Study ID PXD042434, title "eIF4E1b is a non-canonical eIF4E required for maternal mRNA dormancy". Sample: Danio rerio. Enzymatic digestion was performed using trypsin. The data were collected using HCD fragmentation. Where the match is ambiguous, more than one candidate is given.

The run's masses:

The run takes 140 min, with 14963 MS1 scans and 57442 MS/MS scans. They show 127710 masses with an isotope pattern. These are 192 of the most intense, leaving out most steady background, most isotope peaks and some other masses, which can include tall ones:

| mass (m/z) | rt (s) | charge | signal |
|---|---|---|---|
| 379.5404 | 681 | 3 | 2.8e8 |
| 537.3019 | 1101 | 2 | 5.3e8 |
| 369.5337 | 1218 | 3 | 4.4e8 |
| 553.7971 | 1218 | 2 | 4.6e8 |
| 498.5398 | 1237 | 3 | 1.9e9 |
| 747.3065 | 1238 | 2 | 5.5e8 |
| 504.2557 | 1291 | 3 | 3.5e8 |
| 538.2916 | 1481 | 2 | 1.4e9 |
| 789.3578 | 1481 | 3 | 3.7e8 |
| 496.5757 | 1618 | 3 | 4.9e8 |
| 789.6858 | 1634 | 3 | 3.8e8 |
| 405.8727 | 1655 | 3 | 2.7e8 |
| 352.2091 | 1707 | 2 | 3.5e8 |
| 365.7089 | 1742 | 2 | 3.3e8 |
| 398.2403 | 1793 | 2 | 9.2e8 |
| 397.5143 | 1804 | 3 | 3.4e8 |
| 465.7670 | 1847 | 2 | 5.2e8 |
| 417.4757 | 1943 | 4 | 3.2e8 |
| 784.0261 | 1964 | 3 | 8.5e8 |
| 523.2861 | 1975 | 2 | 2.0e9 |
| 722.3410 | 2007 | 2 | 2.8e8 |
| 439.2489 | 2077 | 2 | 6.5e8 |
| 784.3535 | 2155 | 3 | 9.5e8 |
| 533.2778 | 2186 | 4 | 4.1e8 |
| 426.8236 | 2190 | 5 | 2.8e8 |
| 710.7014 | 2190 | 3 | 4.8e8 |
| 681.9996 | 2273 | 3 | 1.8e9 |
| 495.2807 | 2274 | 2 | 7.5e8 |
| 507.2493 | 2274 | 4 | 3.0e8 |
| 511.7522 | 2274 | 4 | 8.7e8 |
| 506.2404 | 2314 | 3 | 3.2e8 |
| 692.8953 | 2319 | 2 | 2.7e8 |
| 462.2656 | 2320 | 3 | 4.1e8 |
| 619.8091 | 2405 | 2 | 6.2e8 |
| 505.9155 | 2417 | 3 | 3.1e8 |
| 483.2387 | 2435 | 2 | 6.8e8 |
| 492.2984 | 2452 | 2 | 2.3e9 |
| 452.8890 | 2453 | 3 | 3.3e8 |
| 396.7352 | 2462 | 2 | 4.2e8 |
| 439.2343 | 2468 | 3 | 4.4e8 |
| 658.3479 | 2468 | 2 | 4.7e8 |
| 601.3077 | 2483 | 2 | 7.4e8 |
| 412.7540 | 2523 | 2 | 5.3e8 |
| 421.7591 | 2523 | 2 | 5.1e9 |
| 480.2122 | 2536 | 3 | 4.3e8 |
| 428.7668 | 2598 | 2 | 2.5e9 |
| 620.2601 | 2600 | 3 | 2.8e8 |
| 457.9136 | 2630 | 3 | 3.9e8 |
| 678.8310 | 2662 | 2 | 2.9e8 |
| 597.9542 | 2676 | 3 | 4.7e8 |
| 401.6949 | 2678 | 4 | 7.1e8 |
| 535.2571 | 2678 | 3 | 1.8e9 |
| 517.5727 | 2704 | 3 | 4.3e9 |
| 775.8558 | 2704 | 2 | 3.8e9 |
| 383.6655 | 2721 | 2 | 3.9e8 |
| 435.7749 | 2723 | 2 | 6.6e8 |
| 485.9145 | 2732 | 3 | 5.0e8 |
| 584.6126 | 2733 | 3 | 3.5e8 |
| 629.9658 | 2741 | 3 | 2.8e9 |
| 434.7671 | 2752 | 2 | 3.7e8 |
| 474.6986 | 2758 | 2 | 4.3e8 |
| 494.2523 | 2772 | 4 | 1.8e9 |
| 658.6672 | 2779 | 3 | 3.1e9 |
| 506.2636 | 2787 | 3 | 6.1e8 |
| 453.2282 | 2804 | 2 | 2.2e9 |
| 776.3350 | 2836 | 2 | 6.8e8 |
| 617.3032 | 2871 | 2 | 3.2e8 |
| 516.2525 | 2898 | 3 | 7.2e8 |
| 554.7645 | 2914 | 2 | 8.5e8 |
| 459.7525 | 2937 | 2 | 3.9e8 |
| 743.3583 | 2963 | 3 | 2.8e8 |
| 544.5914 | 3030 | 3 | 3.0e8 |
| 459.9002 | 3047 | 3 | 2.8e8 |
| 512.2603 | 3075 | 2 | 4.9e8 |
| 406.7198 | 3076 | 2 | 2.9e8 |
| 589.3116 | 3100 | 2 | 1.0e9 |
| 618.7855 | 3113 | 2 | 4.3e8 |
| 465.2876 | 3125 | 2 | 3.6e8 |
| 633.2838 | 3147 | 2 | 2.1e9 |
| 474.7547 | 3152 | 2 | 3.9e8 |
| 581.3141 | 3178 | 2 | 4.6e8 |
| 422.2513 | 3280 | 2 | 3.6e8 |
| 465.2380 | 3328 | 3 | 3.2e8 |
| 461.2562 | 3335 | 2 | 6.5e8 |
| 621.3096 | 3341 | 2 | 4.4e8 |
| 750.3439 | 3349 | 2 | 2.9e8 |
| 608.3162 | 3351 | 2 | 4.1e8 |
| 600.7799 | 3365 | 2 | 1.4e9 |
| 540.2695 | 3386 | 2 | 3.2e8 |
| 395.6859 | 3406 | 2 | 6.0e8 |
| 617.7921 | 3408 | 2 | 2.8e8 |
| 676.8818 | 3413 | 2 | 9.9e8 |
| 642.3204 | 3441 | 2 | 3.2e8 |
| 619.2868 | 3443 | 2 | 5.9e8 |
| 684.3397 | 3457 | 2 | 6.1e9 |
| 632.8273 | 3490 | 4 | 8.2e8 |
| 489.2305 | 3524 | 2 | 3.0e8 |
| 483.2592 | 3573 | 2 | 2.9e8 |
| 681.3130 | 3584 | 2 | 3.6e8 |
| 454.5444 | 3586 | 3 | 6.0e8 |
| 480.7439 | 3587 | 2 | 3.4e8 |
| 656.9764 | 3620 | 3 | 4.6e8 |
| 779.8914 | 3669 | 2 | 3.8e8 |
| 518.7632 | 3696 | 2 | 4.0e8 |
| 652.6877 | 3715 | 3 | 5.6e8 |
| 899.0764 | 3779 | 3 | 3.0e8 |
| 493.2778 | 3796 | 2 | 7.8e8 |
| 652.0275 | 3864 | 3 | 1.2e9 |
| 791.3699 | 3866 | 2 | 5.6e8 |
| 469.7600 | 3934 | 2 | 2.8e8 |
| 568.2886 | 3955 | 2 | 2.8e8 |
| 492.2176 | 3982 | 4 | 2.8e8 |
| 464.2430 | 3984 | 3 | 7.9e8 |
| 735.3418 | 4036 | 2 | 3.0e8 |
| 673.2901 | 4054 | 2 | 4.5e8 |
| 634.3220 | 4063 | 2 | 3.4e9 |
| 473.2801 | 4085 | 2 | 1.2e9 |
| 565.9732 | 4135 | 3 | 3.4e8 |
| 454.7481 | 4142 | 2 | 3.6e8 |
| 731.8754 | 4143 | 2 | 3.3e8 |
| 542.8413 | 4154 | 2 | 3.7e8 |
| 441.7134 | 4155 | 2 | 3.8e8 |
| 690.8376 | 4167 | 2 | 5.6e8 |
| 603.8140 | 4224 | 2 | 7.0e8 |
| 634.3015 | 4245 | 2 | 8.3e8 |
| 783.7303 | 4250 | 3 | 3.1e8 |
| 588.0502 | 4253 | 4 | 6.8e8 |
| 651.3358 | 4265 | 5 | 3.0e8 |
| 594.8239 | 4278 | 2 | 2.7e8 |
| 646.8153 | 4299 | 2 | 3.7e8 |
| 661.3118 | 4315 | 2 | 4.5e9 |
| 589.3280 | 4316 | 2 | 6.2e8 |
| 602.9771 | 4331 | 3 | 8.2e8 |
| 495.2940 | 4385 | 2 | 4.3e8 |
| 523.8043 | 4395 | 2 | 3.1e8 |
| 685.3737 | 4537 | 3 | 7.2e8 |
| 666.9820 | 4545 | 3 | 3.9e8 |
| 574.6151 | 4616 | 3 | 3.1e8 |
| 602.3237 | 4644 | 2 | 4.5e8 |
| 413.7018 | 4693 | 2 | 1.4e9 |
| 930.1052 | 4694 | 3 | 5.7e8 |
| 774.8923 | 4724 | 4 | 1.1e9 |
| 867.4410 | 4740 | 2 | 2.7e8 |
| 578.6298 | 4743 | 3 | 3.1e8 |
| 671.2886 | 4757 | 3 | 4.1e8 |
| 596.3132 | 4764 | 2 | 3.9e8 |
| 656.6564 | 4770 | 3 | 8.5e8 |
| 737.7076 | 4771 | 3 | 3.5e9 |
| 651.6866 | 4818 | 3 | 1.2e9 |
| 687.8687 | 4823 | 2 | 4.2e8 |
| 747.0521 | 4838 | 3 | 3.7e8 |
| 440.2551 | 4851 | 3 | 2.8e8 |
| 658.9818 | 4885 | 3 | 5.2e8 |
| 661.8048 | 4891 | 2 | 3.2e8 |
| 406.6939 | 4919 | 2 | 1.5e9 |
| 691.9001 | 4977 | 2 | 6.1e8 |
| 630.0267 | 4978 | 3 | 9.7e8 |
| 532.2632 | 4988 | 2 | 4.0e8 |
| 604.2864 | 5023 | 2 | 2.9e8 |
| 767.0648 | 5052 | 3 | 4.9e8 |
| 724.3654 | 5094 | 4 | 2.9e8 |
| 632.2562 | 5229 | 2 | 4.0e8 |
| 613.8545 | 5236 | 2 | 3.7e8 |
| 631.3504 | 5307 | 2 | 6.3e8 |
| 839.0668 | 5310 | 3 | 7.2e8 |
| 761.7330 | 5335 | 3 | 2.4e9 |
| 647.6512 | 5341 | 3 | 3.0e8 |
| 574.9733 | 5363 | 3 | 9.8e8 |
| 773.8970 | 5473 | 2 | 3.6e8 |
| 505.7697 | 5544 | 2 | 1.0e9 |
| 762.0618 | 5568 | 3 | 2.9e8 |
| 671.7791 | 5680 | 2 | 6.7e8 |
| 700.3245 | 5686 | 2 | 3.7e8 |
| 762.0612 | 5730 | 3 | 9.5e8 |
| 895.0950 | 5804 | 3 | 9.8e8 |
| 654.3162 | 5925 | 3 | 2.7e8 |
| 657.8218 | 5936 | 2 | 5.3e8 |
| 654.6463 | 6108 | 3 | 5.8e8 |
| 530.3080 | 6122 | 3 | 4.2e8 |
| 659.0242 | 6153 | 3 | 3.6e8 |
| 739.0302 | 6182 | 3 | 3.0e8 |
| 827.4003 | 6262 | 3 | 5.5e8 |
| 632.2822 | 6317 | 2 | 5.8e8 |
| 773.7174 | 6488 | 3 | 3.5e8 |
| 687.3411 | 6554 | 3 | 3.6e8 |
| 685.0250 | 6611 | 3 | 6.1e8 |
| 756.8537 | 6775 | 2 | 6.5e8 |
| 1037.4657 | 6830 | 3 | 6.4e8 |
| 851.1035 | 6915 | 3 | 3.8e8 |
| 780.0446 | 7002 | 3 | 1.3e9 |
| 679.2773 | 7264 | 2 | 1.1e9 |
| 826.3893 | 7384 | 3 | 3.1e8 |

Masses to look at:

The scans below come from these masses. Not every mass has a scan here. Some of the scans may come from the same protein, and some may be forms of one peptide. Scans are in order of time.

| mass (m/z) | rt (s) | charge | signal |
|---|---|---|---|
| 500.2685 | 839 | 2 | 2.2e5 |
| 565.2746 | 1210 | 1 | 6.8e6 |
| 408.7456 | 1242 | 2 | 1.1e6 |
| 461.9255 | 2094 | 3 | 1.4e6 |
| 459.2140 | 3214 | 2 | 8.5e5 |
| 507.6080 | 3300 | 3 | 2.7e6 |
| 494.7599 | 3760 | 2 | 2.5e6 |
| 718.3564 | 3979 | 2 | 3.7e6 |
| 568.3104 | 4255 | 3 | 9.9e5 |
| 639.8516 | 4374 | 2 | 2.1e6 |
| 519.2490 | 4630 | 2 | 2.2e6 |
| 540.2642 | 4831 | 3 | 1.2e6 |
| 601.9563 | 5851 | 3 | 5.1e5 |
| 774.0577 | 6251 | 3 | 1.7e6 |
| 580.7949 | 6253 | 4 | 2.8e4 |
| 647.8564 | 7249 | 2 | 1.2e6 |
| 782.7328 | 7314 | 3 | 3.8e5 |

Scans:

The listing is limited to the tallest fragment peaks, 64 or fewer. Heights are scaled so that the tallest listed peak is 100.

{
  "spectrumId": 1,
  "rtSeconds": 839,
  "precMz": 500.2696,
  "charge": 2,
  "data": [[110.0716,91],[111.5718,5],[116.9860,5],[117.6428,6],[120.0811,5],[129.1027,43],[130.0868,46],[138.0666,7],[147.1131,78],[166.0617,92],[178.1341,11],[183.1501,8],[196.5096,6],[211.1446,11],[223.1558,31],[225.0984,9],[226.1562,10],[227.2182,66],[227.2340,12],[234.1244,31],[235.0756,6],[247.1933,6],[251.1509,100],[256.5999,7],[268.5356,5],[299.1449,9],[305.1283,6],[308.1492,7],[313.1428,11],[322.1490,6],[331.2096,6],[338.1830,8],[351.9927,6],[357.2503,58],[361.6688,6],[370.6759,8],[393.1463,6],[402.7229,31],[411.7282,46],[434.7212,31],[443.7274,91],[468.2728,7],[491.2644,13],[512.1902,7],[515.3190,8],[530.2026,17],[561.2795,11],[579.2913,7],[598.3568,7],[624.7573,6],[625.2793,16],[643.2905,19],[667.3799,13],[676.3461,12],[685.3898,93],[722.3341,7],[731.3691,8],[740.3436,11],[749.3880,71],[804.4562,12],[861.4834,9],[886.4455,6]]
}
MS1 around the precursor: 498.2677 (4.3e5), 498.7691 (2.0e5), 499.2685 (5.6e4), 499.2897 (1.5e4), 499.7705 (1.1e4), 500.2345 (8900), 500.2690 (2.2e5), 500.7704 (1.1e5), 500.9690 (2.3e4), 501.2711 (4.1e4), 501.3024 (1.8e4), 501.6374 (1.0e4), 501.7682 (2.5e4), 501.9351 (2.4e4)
Assignment: IHSM(+15.99)GTPLK, 99%
From: DNA mismatch repair protein (msh6, Q803S7)
Matched peaks: {"H immonium": 110.07, "y1-H2O": 129.10, "y1-NH3": 130.09, "y1": 147.11, "internal PL-CO": 183.15, "internal PL": 211.14, "a2": 223.16, "internal HS": 225.10, "internal SM(+15.99)": 235.08, "b2": 251.15, "b6-H2O^2": 313.14, "b6^2": 322.15, "b3": 338.18, "y3": 357.25, "b7-H2O^2": 361.67, "b7^2": 370.68, "internal SM(+15.99)GT": 393.15, "y8-CH4SO^2": 411.73, "y8-H2O^2": 434.72, "y8^2": 443.73, "parent-CH4SO^2": 468.27, "parent-H2O^2": 491.26, "y5": 515.32, "b6-CH4SO": 579.29, "y6-CH4SO": 598.36, "b6-H2O": 625.28, "b6": 643.29, "b7-CH4SO": 676.35, "y7-CH4SO": 685.39, "b7-H2O": 722.33, "b7": 740.34, "y7": 749.39, "y8": 886.45}

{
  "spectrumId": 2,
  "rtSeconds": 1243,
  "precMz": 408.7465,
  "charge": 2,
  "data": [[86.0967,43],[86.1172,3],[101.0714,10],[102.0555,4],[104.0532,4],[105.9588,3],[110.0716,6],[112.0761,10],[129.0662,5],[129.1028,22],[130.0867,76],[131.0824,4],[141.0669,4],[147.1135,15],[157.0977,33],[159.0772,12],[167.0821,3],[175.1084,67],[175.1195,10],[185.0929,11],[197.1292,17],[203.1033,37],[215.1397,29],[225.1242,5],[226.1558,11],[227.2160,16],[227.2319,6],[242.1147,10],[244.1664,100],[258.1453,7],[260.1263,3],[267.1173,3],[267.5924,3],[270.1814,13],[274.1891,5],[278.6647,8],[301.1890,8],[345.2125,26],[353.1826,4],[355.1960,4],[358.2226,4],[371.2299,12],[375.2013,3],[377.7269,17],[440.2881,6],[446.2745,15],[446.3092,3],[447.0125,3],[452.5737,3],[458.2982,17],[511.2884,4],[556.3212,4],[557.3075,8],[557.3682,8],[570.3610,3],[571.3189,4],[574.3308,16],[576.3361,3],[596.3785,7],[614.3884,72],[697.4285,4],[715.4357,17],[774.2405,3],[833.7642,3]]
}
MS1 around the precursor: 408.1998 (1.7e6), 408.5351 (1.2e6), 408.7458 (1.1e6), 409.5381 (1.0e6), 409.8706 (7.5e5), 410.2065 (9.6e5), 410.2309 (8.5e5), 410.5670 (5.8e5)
Assignment: TTGVITPK, 99%
From: DNA mismatch repair protein (msh6, Q803S7)
Matched peaks: {"L/I immonium": 86.10, "y1-H2O": 129.10, "y1-NH3": 130.09, "internal TG-CO": 131.08, "internal TG-H2O": 141.07, "y1": 147.11, "internal GV": 157.10, "internal TG": 159.08, "a2": 175.11, "b2-H2O": 185.09, "internal IT-H2O": 197.13, "b2": 203.10, "internal IT": 215.14, "y2-H2O": 226.16, "b3-H2O": 242.11, "y2": 244.17, "internal TGV": 258.15, "b3": 260.13, "y5-H2O^2": 270.18, "y3": 345.21, "y7^2": 358.22, "internal TGVI": 371.23, "y4-H2O": 440.29, "y4": 458.30, "y5": 557.37, "y6-H2O": 596.38, "y6": 614.39, "y7-H2O": 697.43, "y7": 715.44}

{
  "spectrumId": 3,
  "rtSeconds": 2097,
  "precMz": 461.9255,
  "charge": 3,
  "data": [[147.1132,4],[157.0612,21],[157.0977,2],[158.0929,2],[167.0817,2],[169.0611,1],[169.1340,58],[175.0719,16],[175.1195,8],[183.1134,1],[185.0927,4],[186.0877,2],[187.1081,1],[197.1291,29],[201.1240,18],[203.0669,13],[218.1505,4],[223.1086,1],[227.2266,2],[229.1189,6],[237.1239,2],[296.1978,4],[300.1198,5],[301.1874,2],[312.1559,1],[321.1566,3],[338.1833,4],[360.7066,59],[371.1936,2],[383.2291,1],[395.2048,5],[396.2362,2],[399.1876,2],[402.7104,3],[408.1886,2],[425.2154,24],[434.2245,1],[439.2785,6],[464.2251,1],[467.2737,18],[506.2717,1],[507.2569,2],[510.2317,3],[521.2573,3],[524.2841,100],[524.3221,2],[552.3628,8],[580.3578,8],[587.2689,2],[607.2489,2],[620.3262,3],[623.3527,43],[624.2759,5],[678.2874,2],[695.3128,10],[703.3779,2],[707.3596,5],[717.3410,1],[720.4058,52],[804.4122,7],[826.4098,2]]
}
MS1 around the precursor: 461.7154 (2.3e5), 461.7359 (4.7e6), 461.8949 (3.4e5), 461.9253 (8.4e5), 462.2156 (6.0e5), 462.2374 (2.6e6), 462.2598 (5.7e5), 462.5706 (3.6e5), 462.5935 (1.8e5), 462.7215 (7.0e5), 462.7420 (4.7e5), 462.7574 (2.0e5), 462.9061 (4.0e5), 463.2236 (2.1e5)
Assignment: RAPAALPSVSTDAK, 90%
From: DNA mismatch repair protein (msh6, Q803S7)
Matched peaks: {"y1": 147.11, "y2-NH3": 201.12, "y2": 218.15, "b4": 396.24, "y8^2": 402.71, "y4": 434.22, "a5": 439.28, "b5": 467.27, "y5": 521.26, "a6": 552.36, "b6": 580.36, "y6": 620.33, "y7": 707.36, "y8": 804.41}
Probably co-isolated: SDPVVSYR, 2+, precursor 461.74. Ions: y1 175.12, b2 203.07, b3 300.12, y2 338.18, b4 399.19, y3 425.22, y4 524.28, y5 623.35, y6 720.41

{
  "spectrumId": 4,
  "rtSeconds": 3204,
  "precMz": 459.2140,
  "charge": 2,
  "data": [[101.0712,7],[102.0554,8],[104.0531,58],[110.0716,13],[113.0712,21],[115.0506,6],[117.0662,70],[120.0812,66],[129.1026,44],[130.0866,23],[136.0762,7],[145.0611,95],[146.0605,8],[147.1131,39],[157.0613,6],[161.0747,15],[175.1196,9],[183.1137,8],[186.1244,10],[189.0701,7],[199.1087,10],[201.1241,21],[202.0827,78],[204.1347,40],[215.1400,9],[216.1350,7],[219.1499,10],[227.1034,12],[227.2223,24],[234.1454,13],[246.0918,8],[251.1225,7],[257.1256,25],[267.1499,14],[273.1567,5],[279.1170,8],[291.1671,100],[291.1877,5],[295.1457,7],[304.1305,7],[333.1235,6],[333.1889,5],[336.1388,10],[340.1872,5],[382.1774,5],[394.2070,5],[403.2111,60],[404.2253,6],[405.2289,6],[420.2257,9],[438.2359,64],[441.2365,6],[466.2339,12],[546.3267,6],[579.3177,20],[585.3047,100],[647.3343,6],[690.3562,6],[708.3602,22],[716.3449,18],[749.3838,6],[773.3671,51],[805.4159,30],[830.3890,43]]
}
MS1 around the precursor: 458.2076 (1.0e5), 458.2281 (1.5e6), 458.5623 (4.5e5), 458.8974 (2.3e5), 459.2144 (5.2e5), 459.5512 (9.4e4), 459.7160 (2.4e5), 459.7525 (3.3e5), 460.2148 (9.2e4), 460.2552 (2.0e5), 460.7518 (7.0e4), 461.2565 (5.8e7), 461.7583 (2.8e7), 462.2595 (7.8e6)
Assignment: SGGMFFSGK, 99%
From: DNA mismatch repair protein (msh6, Q803S7)
Matched peaks: {"M immonium": 104.05, "internal GG": 115.05, "a2": 117.07, "F immonium": 120.08, "y1-H2O": 129.10, "y1-NH3": 130.09, "b2": 145.06, "y1": 147.11, "internal GM-CO": 161.07, "y2-H2O": 186.12, "internal GM": 189.07, "b3": 202.08, "y2": 204.13, "internal GGM": 246.09, "internal MF-CO": 251.12, "internal FF-CO": 267.15, "y3-H2O": 273.16, "internal MF": 279.12, "y3": 291.17, "internal FF": 295.15, "b4": 333.12, "internal GMF": 336.14, "internal FFS": 382.18, "y4-H2O": 420.23, "y4": 438.24, "y5": 585.30, "y6": 716.34, "y7": 773.37, "y8": 830.39}

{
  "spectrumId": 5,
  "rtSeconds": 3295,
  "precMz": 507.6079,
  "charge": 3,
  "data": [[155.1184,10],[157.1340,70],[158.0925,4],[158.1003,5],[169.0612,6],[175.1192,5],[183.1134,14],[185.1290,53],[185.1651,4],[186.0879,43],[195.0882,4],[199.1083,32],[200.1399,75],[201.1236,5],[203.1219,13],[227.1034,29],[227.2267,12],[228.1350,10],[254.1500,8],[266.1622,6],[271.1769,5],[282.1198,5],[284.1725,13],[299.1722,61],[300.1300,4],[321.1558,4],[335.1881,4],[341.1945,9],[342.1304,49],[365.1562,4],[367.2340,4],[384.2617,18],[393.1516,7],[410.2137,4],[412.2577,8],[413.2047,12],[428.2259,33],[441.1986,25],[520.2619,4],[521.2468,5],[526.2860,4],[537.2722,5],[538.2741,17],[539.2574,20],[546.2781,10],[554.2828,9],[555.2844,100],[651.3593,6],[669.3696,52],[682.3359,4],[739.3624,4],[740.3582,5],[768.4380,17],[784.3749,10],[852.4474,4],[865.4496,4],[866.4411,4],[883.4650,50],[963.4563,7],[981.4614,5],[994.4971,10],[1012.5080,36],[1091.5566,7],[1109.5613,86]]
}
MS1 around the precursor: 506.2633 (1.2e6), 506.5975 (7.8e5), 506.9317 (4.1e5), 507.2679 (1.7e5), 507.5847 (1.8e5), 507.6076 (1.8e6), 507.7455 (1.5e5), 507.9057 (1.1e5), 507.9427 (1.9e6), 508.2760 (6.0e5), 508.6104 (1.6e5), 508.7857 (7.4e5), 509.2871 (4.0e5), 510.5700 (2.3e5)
Assignment: LANIPEDVIQSGHK, 99%
From: DNA mismatch repair protein (msh6, Q803S7)
Matched peaks: {"a2": 157.13, "internal AN-CO": 158.09, "b2": 185.13, "internal AN": 186.09, "internal GH": 195.09, "internal PE-CO": 199.11, "internal NI-CO": 200.14, "internal PE": 227.10, "internal NI": 228.14, "y2-H2O": 266.16, "a3": 271.18, "internal SGH": 282.12, "y2": 284.17, "b3": 299.17, "y6^2": 335.19, "y3": 341.19, "internal PED": 342.13, "a4": 384.26, "y4-H2O": 410.21, "b4": 412.26, "y4": 428.23, "internal PEDV": 441.20, "y5-H2O": 538.27, "y5-NH3": 539.26, "y10-H2O^2": 546.28, "internal PEDVI": 554.28, "y10^2": 555.28, "y6-H2O": 651.36, "y6": 669.37, "y7": 768.44, "b8": 852.45, "y8-H2O": 865.45, "y8-NH3": 866.44, "y8": 883.47, "y9-H2O": 994.50, "y9": 1012.51, "y10-H2O": 1091.56, "y10": 1109.56}

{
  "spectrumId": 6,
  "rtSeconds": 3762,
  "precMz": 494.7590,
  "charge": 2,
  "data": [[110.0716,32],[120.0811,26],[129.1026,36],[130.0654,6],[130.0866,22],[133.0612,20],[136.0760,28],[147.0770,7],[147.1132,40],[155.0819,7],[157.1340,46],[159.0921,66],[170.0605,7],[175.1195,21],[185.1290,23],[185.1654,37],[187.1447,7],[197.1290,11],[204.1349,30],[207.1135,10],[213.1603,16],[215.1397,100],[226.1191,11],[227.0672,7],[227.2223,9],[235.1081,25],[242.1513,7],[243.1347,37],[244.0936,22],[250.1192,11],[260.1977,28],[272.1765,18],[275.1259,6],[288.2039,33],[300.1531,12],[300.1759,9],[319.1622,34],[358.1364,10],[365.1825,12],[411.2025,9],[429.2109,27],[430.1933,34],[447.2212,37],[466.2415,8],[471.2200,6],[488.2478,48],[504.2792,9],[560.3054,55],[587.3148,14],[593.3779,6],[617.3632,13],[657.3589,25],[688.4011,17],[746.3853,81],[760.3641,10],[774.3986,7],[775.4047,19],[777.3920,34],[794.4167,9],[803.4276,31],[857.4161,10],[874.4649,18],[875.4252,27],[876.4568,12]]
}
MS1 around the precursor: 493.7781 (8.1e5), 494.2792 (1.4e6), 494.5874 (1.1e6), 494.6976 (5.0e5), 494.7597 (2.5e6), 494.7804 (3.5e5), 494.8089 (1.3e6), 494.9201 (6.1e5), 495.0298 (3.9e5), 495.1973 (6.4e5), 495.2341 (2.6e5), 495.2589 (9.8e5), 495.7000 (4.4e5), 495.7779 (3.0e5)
Assignment: LEWLQDGK, 99%
From: DNA mismatch repair protein (msh6, Q803S7)
Matched peaks: {"y1-H2O": 129.10, "y1-NH3": 130.09, "y1": 147.11, "W immonium": 159.09, "y2": 204.13, "a2": 215.14, "internal LQ": 242.15, "b2": 243.13, "internal QD": 244.09, "y3": 319.16, "y6-NH3^2": 365.18, "b3-H2O": 411.20, "b3": 429.21, "y4-NH3": 430.19, "y4": 447.22, "y5": 560.31, "y6": 746.39, "y7-H2O": 857.42, "y7": 875.43}
Probably co-isolated: LADALTDLR, 2+, precursor 494.28. Ions: y1 175.12, b2 185.13, y2 288.20, y4 504.28, y5 617.36, y6 688.40, y7 803.43, y8 874.46

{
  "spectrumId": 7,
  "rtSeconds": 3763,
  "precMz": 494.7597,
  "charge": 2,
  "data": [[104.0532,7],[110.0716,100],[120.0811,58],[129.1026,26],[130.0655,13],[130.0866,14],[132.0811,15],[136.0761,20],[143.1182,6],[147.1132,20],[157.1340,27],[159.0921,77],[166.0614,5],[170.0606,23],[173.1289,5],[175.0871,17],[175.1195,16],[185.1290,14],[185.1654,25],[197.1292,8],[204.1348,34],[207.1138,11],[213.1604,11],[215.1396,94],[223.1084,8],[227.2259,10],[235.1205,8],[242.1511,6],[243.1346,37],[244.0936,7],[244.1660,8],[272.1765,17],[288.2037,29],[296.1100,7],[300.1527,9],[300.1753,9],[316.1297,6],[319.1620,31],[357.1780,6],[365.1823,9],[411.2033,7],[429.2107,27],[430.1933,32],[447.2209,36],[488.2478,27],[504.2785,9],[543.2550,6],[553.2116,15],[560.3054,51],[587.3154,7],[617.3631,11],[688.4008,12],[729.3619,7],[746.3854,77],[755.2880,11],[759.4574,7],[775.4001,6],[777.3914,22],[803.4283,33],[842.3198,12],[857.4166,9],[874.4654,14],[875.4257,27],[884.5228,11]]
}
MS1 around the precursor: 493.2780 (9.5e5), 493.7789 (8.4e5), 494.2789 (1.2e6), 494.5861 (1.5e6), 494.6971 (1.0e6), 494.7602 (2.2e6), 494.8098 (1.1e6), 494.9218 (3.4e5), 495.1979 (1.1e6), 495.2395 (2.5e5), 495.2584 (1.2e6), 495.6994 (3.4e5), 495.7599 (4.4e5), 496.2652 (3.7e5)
The same precursor as scan 6 and at about the same time. The peaks in common include that scan's b3, y1, y2, y3, y4, y5, y6 and y7.
Assignment: LEWLQDGK, 99%
From: DNA mismatch repair protein (msh6, Q803S7)
Matched peaks: {"y1-H2O": 129.10, "y1-NH3": 130.09, "y1": 147.11, "W immonium": 159.09, "y2": 204.13, "a2": 215.14, "internal LQ": 242.15, "b2": 243.13, "internal QD": 244.09, "internal EW": 316.13, "y3": 319.16, "internal LQD": 357.18, "y6-NH3^2": 365.18, "b3-H2O": 411.20, "b3": 429.21, "y4-NH3": 430.19, "y4": 447.22, "internal WLQD": 543.26, "y5": 560.31, "y6-NH3": 729.36, "y6": 746.39, "y7-H2O": 857.42, "y7": 875.43}
Probably co-isolated: LADALTDLR, 2+, precursor 494.28. Ions: y1 175.12, b2 185.13, y2 288.20, y4 504.28, y5 617.36, y6 688.40, y7 803.43, y8 874.47

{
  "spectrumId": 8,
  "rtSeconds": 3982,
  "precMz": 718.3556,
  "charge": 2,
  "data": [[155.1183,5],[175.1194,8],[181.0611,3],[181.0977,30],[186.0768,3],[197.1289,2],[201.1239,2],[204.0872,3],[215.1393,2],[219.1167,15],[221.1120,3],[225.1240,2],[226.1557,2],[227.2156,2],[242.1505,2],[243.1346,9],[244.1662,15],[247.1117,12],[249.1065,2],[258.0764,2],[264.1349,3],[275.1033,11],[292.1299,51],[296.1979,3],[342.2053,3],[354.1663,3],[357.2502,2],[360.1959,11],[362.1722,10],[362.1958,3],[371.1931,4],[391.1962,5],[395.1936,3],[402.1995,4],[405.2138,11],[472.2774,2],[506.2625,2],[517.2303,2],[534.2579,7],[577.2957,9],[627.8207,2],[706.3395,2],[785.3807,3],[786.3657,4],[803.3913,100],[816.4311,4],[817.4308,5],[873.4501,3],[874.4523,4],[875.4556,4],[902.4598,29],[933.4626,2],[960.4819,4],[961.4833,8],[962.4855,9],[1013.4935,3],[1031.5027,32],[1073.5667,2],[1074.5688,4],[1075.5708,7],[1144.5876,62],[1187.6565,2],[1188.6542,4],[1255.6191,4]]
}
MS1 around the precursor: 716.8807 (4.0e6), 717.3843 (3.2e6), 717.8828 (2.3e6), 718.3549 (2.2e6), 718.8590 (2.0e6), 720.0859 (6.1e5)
Assignment: YQLEVPESVSER, 99%
From: DNA mismatch repair protein (msh6, Q803S7)
Matched peaks: {"y1": 175.12, "internal VP": 197.13, "internal LE-CO": 215.14, "internal LE-H2O": 225.12, "internal QL": 242.15, "internal LE": 243.13, "a2": 264.13, "b2-NH3": 275.10, "b2": 292.13, "internal LEV": 342.21, "internal QLE": 371.19, "y3": 391.20, "y7^2": 402.20, "b3": 405.21, "a4": 506.26, "b4-NH3": 517.23, "b4": 534.26, "y5": 577.30, "y11-H2O^2": 627.82, "y6": 706.34, "y7-H2O": 785.38, "y7-NH3": 786.37, "y7": 803.39, "y8": 902.46, "y9-H2O": 1013.49, "y9": 1031.50, "y10": 1144.59, "y11-NH3": 1255.62}

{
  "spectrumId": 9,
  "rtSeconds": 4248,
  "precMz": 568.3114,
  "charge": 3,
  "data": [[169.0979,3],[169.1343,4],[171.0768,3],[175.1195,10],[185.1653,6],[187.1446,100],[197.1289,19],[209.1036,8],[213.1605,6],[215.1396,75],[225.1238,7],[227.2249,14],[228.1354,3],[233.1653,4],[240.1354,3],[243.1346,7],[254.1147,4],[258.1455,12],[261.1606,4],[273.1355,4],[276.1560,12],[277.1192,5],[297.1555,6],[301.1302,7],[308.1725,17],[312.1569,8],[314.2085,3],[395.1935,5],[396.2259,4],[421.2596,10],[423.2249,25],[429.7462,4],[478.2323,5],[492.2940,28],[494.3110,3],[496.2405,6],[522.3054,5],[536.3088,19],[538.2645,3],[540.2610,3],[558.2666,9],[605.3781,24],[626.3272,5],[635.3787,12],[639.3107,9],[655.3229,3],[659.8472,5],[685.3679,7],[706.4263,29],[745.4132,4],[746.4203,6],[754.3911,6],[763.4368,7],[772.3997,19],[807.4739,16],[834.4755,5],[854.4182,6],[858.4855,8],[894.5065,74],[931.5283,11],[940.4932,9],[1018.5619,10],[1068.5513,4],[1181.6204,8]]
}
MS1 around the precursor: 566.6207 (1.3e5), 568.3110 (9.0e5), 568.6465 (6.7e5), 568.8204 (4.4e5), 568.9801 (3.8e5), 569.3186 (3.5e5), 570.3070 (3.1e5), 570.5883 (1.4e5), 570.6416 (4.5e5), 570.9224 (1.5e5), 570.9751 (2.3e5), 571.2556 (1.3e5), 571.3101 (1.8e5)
Assignment: TLVAHYSPAQVIFEK, 99%
From: DNA mismatch repair protein (msh6, Q803S7)
Matched peaks: {"internal PA": 169.10, "internal LV-CO": 185.17, "a2": 187.14, "b2-H2O": 197.13, "internal AH": 209.10, "internal LV": 213.16, "b2": 215.14, "internal QV": 228.14, "internal IF-CO": 233.17, "y2-H2O": 258.15, "internal IF": 261.16, "internal HY-CO": 273.14, "y2": 276.16, "internal FE": 277.12, "internal PAQ": 297.16, "internal HY": 301.13, "internal VAH": 308.17, "b3": 314.21, "internal PAQV": 396.23, "internal LVAH": 421.26, "y3": 423.22, "a5": 494.31, "b5": 522.31, "y4": 536.31, "y5": 635.38, "y11^2": 659.85, "b6": 685.37, "b7-H2O": 754.39, "y6": 763.44, "b7": 772.40, "y7": 834.48, "y8": 931.53, "b9": 940.49, "y9": 1018.56, "b10": 1068.55, "y10": 1181.62}

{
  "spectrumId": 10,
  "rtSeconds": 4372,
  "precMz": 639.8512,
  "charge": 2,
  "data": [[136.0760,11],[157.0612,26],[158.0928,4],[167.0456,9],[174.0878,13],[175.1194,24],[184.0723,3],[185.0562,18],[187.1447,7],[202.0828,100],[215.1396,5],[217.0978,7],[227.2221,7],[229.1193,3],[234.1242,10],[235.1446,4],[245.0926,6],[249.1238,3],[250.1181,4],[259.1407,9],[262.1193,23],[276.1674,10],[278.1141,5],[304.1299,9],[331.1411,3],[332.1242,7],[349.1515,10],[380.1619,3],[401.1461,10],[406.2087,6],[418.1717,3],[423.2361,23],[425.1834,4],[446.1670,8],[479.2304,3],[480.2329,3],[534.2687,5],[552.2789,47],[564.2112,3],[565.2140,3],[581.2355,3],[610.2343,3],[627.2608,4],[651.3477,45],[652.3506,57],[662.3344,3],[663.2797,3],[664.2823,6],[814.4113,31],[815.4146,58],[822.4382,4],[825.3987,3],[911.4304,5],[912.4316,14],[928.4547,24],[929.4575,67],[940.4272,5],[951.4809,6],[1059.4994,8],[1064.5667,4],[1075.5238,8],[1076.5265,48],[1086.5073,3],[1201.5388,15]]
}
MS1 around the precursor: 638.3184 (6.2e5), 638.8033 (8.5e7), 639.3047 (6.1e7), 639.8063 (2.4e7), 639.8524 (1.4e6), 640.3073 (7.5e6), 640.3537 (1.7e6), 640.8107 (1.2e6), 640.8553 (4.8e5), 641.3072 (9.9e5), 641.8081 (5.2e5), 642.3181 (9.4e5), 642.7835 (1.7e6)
Assignment: LTIEDQATFIK, 60%
From: Dystroglycan 1 (dag1, Q8JHU7), if the peptide is right
Matched peaks: {"a2": 187.14, "b2": 215.14, "y7": 822.44, "y8": 951.48, "y9": 1064.57}
Probably co-isolated: SNFNYVEFTR, 2+, precursor 638.80. Ions: y1 175.12, b2 202.08, y2 276.17, b3 349.15, y3 423.24, y4 552.28, y5 651.35, y6 814.41, y7 928.45, y8 1075.52

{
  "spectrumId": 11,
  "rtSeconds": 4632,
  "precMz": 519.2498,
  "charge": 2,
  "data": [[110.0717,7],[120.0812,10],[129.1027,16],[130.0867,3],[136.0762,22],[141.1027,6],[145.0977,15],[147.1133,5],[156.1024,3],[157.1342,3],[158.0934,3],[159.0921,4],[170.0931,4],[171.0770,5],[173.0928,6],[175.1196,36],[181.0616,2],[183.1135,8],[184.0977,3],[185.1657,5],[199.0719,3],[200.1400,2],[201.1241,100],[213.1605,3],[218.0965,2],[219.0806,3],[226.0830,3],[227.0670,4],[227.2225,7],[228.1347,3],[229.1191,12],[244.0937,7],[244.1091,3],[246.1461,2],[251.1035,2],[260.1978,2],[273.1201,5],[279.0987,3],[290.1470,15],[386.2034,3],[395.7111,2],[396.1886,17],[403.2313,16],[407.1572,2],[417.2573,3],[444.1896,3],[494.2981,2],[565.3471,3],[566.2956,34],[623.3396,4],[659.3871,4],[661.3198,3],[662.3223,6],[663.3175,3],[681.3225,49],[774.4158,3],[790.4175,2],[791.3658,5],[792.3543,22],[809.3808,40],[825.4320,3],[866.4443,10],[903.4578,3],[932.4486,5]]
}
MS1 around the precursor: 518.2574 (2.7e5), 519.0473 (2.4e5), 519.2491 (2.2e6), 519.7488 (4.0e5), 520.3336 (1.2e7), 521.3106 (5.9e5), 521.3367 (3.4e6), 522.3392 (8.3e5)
Assignment: DLQDYLDR, 98%
From: DNA mismatch repair protein (msh6, Q803S7)
Matched peaks: {"Y immonium": 136.08, "y1-NH3": 158.09, "y1": 175.12, "a2": 201.12, "b2": 229.12, "internal QD": 244.09, "internal DY-CO": 251.10, "y2-NH3": 273.12, "internal DY": 279.10, "y2": 290.15, "y3-NH3": 386.20, "y6-H2O^2": 396.19, "y3": 403.23, "internal QDY": 407.16, "y4": 566.30, "y5-H2O": 663.32, "y5": 681.32, "y6-H2O": 791.37, "y6-NH3": 792.35, "y6": 809.38}

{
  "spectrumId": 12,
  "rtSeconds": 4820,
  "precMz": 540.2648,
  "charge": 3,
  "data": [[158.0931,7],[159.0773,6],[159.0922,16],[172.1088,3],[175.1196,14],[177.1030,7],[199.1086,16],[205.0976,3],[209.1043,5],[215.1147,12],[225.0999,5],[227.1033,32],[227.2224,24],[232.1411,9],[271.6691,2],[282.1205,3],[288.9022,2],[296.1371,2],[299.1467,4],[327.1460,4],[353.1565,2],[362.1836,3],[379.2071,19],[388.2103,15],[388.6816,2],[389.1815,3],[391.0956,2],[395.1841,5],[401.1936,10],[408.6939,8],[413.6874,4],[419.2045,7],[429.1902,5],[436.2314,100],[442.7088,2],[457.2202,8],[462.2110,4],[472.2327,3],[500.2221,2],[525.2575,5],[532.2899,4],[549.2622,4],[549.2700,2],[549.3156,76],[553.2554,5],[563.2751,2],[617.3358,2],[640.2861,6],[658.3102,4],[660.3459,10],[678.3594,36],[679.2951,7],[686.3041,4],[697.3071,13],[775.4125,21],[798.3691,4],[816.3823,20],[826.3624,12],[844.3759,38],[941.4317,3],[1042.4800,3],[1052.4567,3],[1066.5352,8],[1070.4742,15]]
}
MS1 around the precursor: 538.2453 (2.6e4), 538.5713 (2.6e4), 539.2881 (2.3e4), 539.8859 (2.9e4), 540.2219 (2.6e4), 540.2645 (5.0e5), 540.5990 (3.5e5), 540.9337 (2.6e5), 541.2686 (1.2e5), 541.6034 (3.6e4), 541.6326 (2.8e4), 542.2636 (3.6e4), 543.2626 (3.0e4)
Assignment: GTWAHSGFPEIGFGR, 99%
From: DNA mismatch repair protein (msh6, Q803S7)
Matched peaks: {"y1-NH3": 158.09, "b2": 159.08, "W immonium": 159.09, "y1": 175.12, "internal GF-CO": 177.10, "internal PE-CO": 199.11, "internal GF": 205.10, "internal AH": 209.10, "y2-NH3": 215.11, "internal HS": 225.10, "internal PE": 227.10, "y2": 232.14, "internal HSG": 282.12, "internal AHS": 296.14, "b3-H2O": 327.15, "internal AHSG": 353.16, "y3-NH3": 362.18, "y3": 379.21, "y7^2": 388.21, "internal SGFP": 389.18, "internal WAH": 395.18, "b8-H2O^2": 413.69, "y4-NH3": 419.20, "internal HSGF": 429.19, "y4": 436.23, "b9-H2O^2": 462.21, "y10-NH3^2": 525.26, "y5-NH3": 532.29, "y5": 549.32, "b5": 553.26, "b6": 640.29, "y6-H2O": 660.35, "y6": 678.36, "b7-H2O": 679.30, "b7": 697.31, "y7": 775.41, "a8": 816.38, "b8-H2O": 826.36, "b8": 844.38, "b9": 941.43, "a10": 1042.48, "b10-H2O": 1052.46, "y10": 1066.54, "b10": 1070.47}

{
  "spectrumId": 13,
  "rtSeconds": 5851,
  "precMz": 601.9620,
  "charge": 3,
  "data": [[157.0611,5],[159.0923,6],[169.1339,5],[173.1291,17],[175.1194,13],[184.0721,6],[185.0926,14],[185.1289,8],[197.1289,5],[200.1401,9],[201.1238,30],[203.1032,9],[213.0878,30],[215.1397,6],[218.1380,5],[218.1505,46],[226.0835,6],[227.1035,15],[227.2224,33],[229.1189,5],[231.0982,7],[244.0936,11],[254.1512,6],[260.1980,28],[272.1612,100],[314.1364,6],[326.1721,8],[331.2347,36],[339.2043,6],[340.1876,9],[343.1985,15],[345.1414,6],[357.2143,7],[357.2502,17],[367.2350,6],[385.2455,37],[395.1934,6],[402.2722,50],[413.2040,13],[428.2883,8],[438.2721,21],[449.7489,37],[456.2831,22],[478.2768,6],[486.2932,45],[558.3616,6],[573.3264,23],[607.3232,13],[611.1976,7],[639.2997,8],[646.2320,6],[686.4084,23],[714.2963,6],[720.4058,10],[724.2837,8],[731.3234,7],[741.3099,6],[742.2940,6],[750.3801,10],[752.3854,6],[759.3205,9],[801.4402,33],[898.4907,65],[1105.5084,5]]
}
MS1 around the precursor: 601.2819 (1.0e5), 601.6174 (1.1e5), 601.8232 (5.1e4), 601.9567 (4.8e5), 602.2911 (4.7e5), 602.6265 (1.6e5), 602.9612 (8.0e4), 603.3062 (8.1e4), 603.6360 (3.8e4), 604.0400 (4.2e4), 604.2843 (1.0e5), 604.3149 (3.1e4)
Assignment: TENEDGLFPDLSPELK, 99%
From: DNA mismatch repair protein (msh6, Q803S7)
Matched peaks: {"a2": 203.10, "b2-H2O": 213.09, "b2": 231.10, "y2": 260.20, "internal SPE": 314.14, "internal PDL": 326.17, "internal PEL": 340.19, "b3": 345.14, "internal PDLS": 413.20, "y8^2": 449.75, "y4": 486.29, "y5": 573.33, "internal PDLSPE": 639.30, "b6": 646.23, "y6": 686.41, "a7": 731.32, "b7-H2O": 741.31, "b7-NH3": 742.29, "b7": 759.32, "y7": 801.44, "y8": 898.49}

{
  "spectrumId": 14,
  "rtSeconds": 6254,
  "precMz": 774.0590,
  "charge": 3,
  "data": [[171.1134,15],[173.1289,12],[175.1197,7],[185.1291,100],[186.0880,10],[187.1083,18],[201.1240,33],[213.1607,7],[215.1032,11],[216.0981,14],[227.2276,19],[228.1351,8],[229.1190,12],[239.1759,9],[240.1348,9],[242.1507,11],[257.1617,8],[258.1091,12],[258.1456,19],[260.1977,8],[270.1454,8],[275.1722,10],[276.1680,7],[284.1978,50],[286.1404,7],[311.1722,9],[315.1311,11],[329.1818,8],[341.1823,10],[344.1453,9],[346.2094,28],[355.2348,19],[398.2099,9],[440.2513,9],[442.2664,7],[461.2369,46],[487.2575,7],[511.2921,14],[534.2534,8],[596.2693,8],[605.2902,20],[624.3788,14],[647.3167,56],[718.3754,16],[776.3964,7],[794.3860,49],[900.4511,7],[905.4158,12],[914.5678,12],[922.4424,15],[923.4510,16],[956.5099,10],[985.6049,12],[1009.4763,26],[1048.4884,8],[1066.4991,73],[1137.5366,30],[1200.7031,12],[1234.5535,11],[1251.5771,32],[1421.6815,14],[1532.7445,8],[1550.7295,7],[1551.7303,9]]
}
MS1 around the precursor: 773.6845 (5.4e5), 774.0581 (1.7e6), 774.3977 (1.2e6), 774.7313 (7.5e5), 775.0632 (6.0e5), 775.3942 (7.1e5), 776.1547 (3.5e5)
Assignment: AIVASSLQEGLNAGSQFWDAQK, 99%
From: DNA mismatch repair protein (msh6, Q803S7)
Matched peaks: {"internal VA": 171.11, "internal SL-CO": 173.13, "b2": 185.13, "internal NA": 186.09, "internal SL": 201.12, "internal IV": 213.16, "internal SQ": 216.10, "internal LN": 228.14, "internal LQ": 242.15, "y2-H2O": 257.16, "internal QE": 258.11, "y2-NH3": 258.15, "y2": 275.17, "b3": 284.20, "internal QEG": 315.13, "y3-NH3": 329.18, "y3": 346.21, "b4": 355.23, "b5": 442.27, "y4": 461.24, "b6-H2O": 511.29, "b7-H2O": 624.38, "y5": 647.32, "y6": 794.39, "y7-NH3": 905.42, "y7": 922.44, "y7+i": 923.45, "b10": 956.51, "y8": 1009.48, "y9-H2O": 1048.49, "y9": 1066.50, "y10": 1137.54, "y11-NH3": 1234.55, "y11": 1251.58, "y13": 1421.68, "y14": 1550.73, "y14+i": 1551.73}

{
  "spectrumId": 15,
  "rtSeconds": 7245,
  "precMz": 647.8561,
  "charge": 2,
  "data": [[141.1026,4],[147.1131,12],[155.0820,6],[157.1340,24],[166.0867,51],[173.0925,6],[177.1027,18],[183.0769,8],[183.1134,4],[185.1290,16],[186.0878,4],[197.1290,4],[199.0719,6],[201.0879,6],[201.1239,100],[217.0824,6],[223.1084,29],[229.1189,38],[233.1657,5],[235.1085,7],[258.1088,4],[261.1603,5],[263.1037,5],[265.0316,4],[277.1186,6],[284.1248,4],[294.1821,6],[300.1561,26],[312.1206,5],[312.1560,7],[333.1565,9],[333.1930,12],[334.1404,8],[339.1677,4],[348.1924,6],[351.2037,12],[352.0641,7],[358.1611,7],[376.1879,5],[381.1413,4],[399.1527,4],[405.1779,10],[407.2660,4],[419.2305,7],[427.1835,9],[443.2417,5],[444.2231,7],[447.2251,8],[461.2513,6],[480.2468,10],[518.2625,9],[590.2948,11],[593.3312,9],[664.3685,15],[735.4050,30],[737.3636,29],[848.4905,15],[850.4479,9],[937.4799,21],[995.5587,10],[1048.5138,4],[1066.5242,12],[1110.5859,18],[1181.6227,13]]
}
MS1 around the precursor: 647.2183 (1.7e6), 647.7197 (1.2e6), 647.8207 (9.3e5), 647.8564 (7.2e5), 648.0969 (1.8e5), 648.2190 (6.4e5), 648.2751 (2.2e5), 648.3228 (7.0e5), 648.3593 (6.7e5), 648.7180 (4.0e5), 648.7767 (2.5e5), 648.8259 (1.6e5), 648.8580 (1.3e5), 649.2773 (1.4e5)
Assignment: IADFLAALEGFK, 99%
From: DNA mismatch repair protein (msh6, Q803S7)
Matched peaks: {"y1": 147.11, "a2": 157.13, "b2": 185.13, "y2": 294.18, "b3": 300.16, "y3-H2O": 333.19, "internal ADF": 334.14, "y3": 351.20, "internal DFL": 376.19, "a4": 419.23, "b4": 447.23, "y4": 480.25, "y5": 593.33, "y6": 664.37, "y7": 735.41, "y8": 848.49, "y9": 995.56, "y10": 1110.59, "y11": 1181.62}

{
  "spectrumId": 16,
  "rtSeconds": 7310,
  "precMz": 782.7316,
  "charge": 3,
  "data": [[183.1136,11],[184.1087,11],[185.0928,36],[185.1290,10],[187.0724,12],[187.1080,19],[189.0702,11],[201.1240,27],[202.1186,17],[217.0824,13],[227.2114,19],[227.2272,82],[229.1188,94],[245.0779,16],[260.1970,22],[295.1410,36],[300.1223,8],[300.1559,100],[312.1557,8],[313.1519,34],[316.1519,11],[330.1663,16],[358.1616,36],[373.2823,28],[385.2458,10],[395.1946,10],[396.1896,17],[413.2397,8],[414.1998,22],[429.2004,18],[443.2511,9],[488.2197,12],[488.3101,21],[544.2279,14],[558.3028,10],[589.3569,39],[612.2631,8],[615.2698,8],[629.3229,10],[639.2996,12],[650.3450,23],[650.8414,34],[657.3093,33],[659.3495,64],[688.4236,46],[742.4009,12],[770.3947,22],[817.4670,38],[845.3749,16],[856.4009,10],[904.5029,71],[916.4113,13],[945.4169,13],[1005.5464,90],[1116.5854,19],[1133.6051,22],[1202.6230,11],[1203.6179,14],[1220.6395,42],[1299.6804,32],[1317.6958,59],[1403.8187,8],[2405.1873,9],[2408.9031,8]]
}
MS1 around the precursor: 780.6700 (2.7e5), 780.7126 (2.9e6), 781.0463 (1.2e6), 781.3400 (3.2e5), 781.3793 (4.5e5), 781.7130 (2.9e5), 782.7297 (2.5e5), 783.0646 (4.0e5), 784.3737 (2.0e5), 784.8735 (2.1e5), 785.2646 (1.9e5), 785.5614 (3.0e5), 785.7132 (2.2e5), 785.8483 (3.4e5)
Assignment: LDALEDLMGAPSQTSEVTDLLK, 99%
From: DNA mismatch repair protein (msh6, Q803S7)
Matched peaks: {"internal PS": 185.09, "internal AL": 185.13, "internal DA": 187.07, "internal MG": 189.07, "a2": 201.12, "internal SE": 217.08, "b2": 229.12, "internal ED": 245.08, "y2": 260.20, "internal PSQ-H2O": 295.14, "b3": 300.16, "internal EVT-H2O": 312.16, "internal PSQ": 313.15, "internal SEV": 316.15, "internal EVT": 330.17, "internal LED": 358.16, "y3": 373.28, "a4": 385.25, "b4": 413.24, "internal PSQT": 414.20, "internal DALE": 429.20, "internal TDLL": 443.25, "y4": 488.31, "y10-H2O^2": 558.30, "y5": 589.36, "b6-H2O": 639.30, "y12-H2O^2": 650.35, "y12-NH3^2": 650.84, "b6": 657.31, "y12^2": 659.35, "y6": 688.42, "a7": 742.40, "b7": 770.39, "y7": 817.47, "y8": 904.50, "y9": 1005.55, "y10-NH3": 1116.59, "y10": 1133.61, "y11-H2O": 1202.62, "y11-NH3": 1203.62, "y11": 1220.64, "y12-H2O": 1299.68, "y12": 1317.70}

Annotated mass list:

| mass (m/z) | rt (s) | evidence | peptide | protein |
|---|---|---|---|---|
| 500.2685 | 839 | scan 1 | IHSM(+15.99)GTPLK | msh6 |
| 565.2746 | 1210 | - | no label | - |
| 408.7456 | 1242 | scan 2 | TTGVITPK | msh6 |
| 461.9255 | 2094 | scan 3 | RAPAALPSVSTDAK | msh6 |
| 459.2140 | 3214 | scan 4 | SGGMFFSGK | msh6 |
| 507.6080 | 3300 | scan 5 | LANIPEDVIQSGHK | msh6 |
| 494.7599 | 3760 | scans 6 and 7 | LEWLQDGK | msh6 |
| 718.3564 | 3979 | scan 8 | YQLEVPESVSER | msh6 |
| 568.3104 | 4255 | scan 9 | TLVAHYSPAQVIFEK | msh6 |
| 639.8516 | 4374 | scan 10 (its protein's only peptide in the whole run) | LTIEDQATFIK (uncertain) | dag1, if the peptide is right (rests on one peptide) |
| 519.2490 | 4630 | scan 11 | DLQDYLDR | msh6 |
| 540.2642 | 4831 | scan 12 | GTWAHSGFPEIGFGR | msh6 |
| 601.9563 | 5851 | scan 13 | TENEDGLFPDLSPELK | msh6 |
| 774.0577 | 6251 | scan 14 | AIVASSLQEGLNAGSQFWDAQK | msh6 |
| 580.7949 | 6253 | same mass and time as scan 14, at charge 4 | AIVASSLQEGLNAGSQFWDAQK | msh6 |
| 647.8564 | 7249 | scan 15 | IADFLAALEGFK | msh6 |
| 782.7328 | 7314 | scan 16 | LDALEDLMGAPSQTSEVTDLLK | msh6 |

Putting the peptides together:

- Scans 1, 2, 3, 4, 5, 6, 7, 8, 9, 11, 12, 13, 14, 15 and 16: 14 peptides of DNA mismatch repair protein (msh6, Q803S7). These scans cover residues 156-164, 323-336, 369-376, 453-467, 584-598, 611-632, 793-814, 826-834, 856-867, 896-911, 924-931, 951-958, 978-989 and 1314-1327 of its 1369 residues.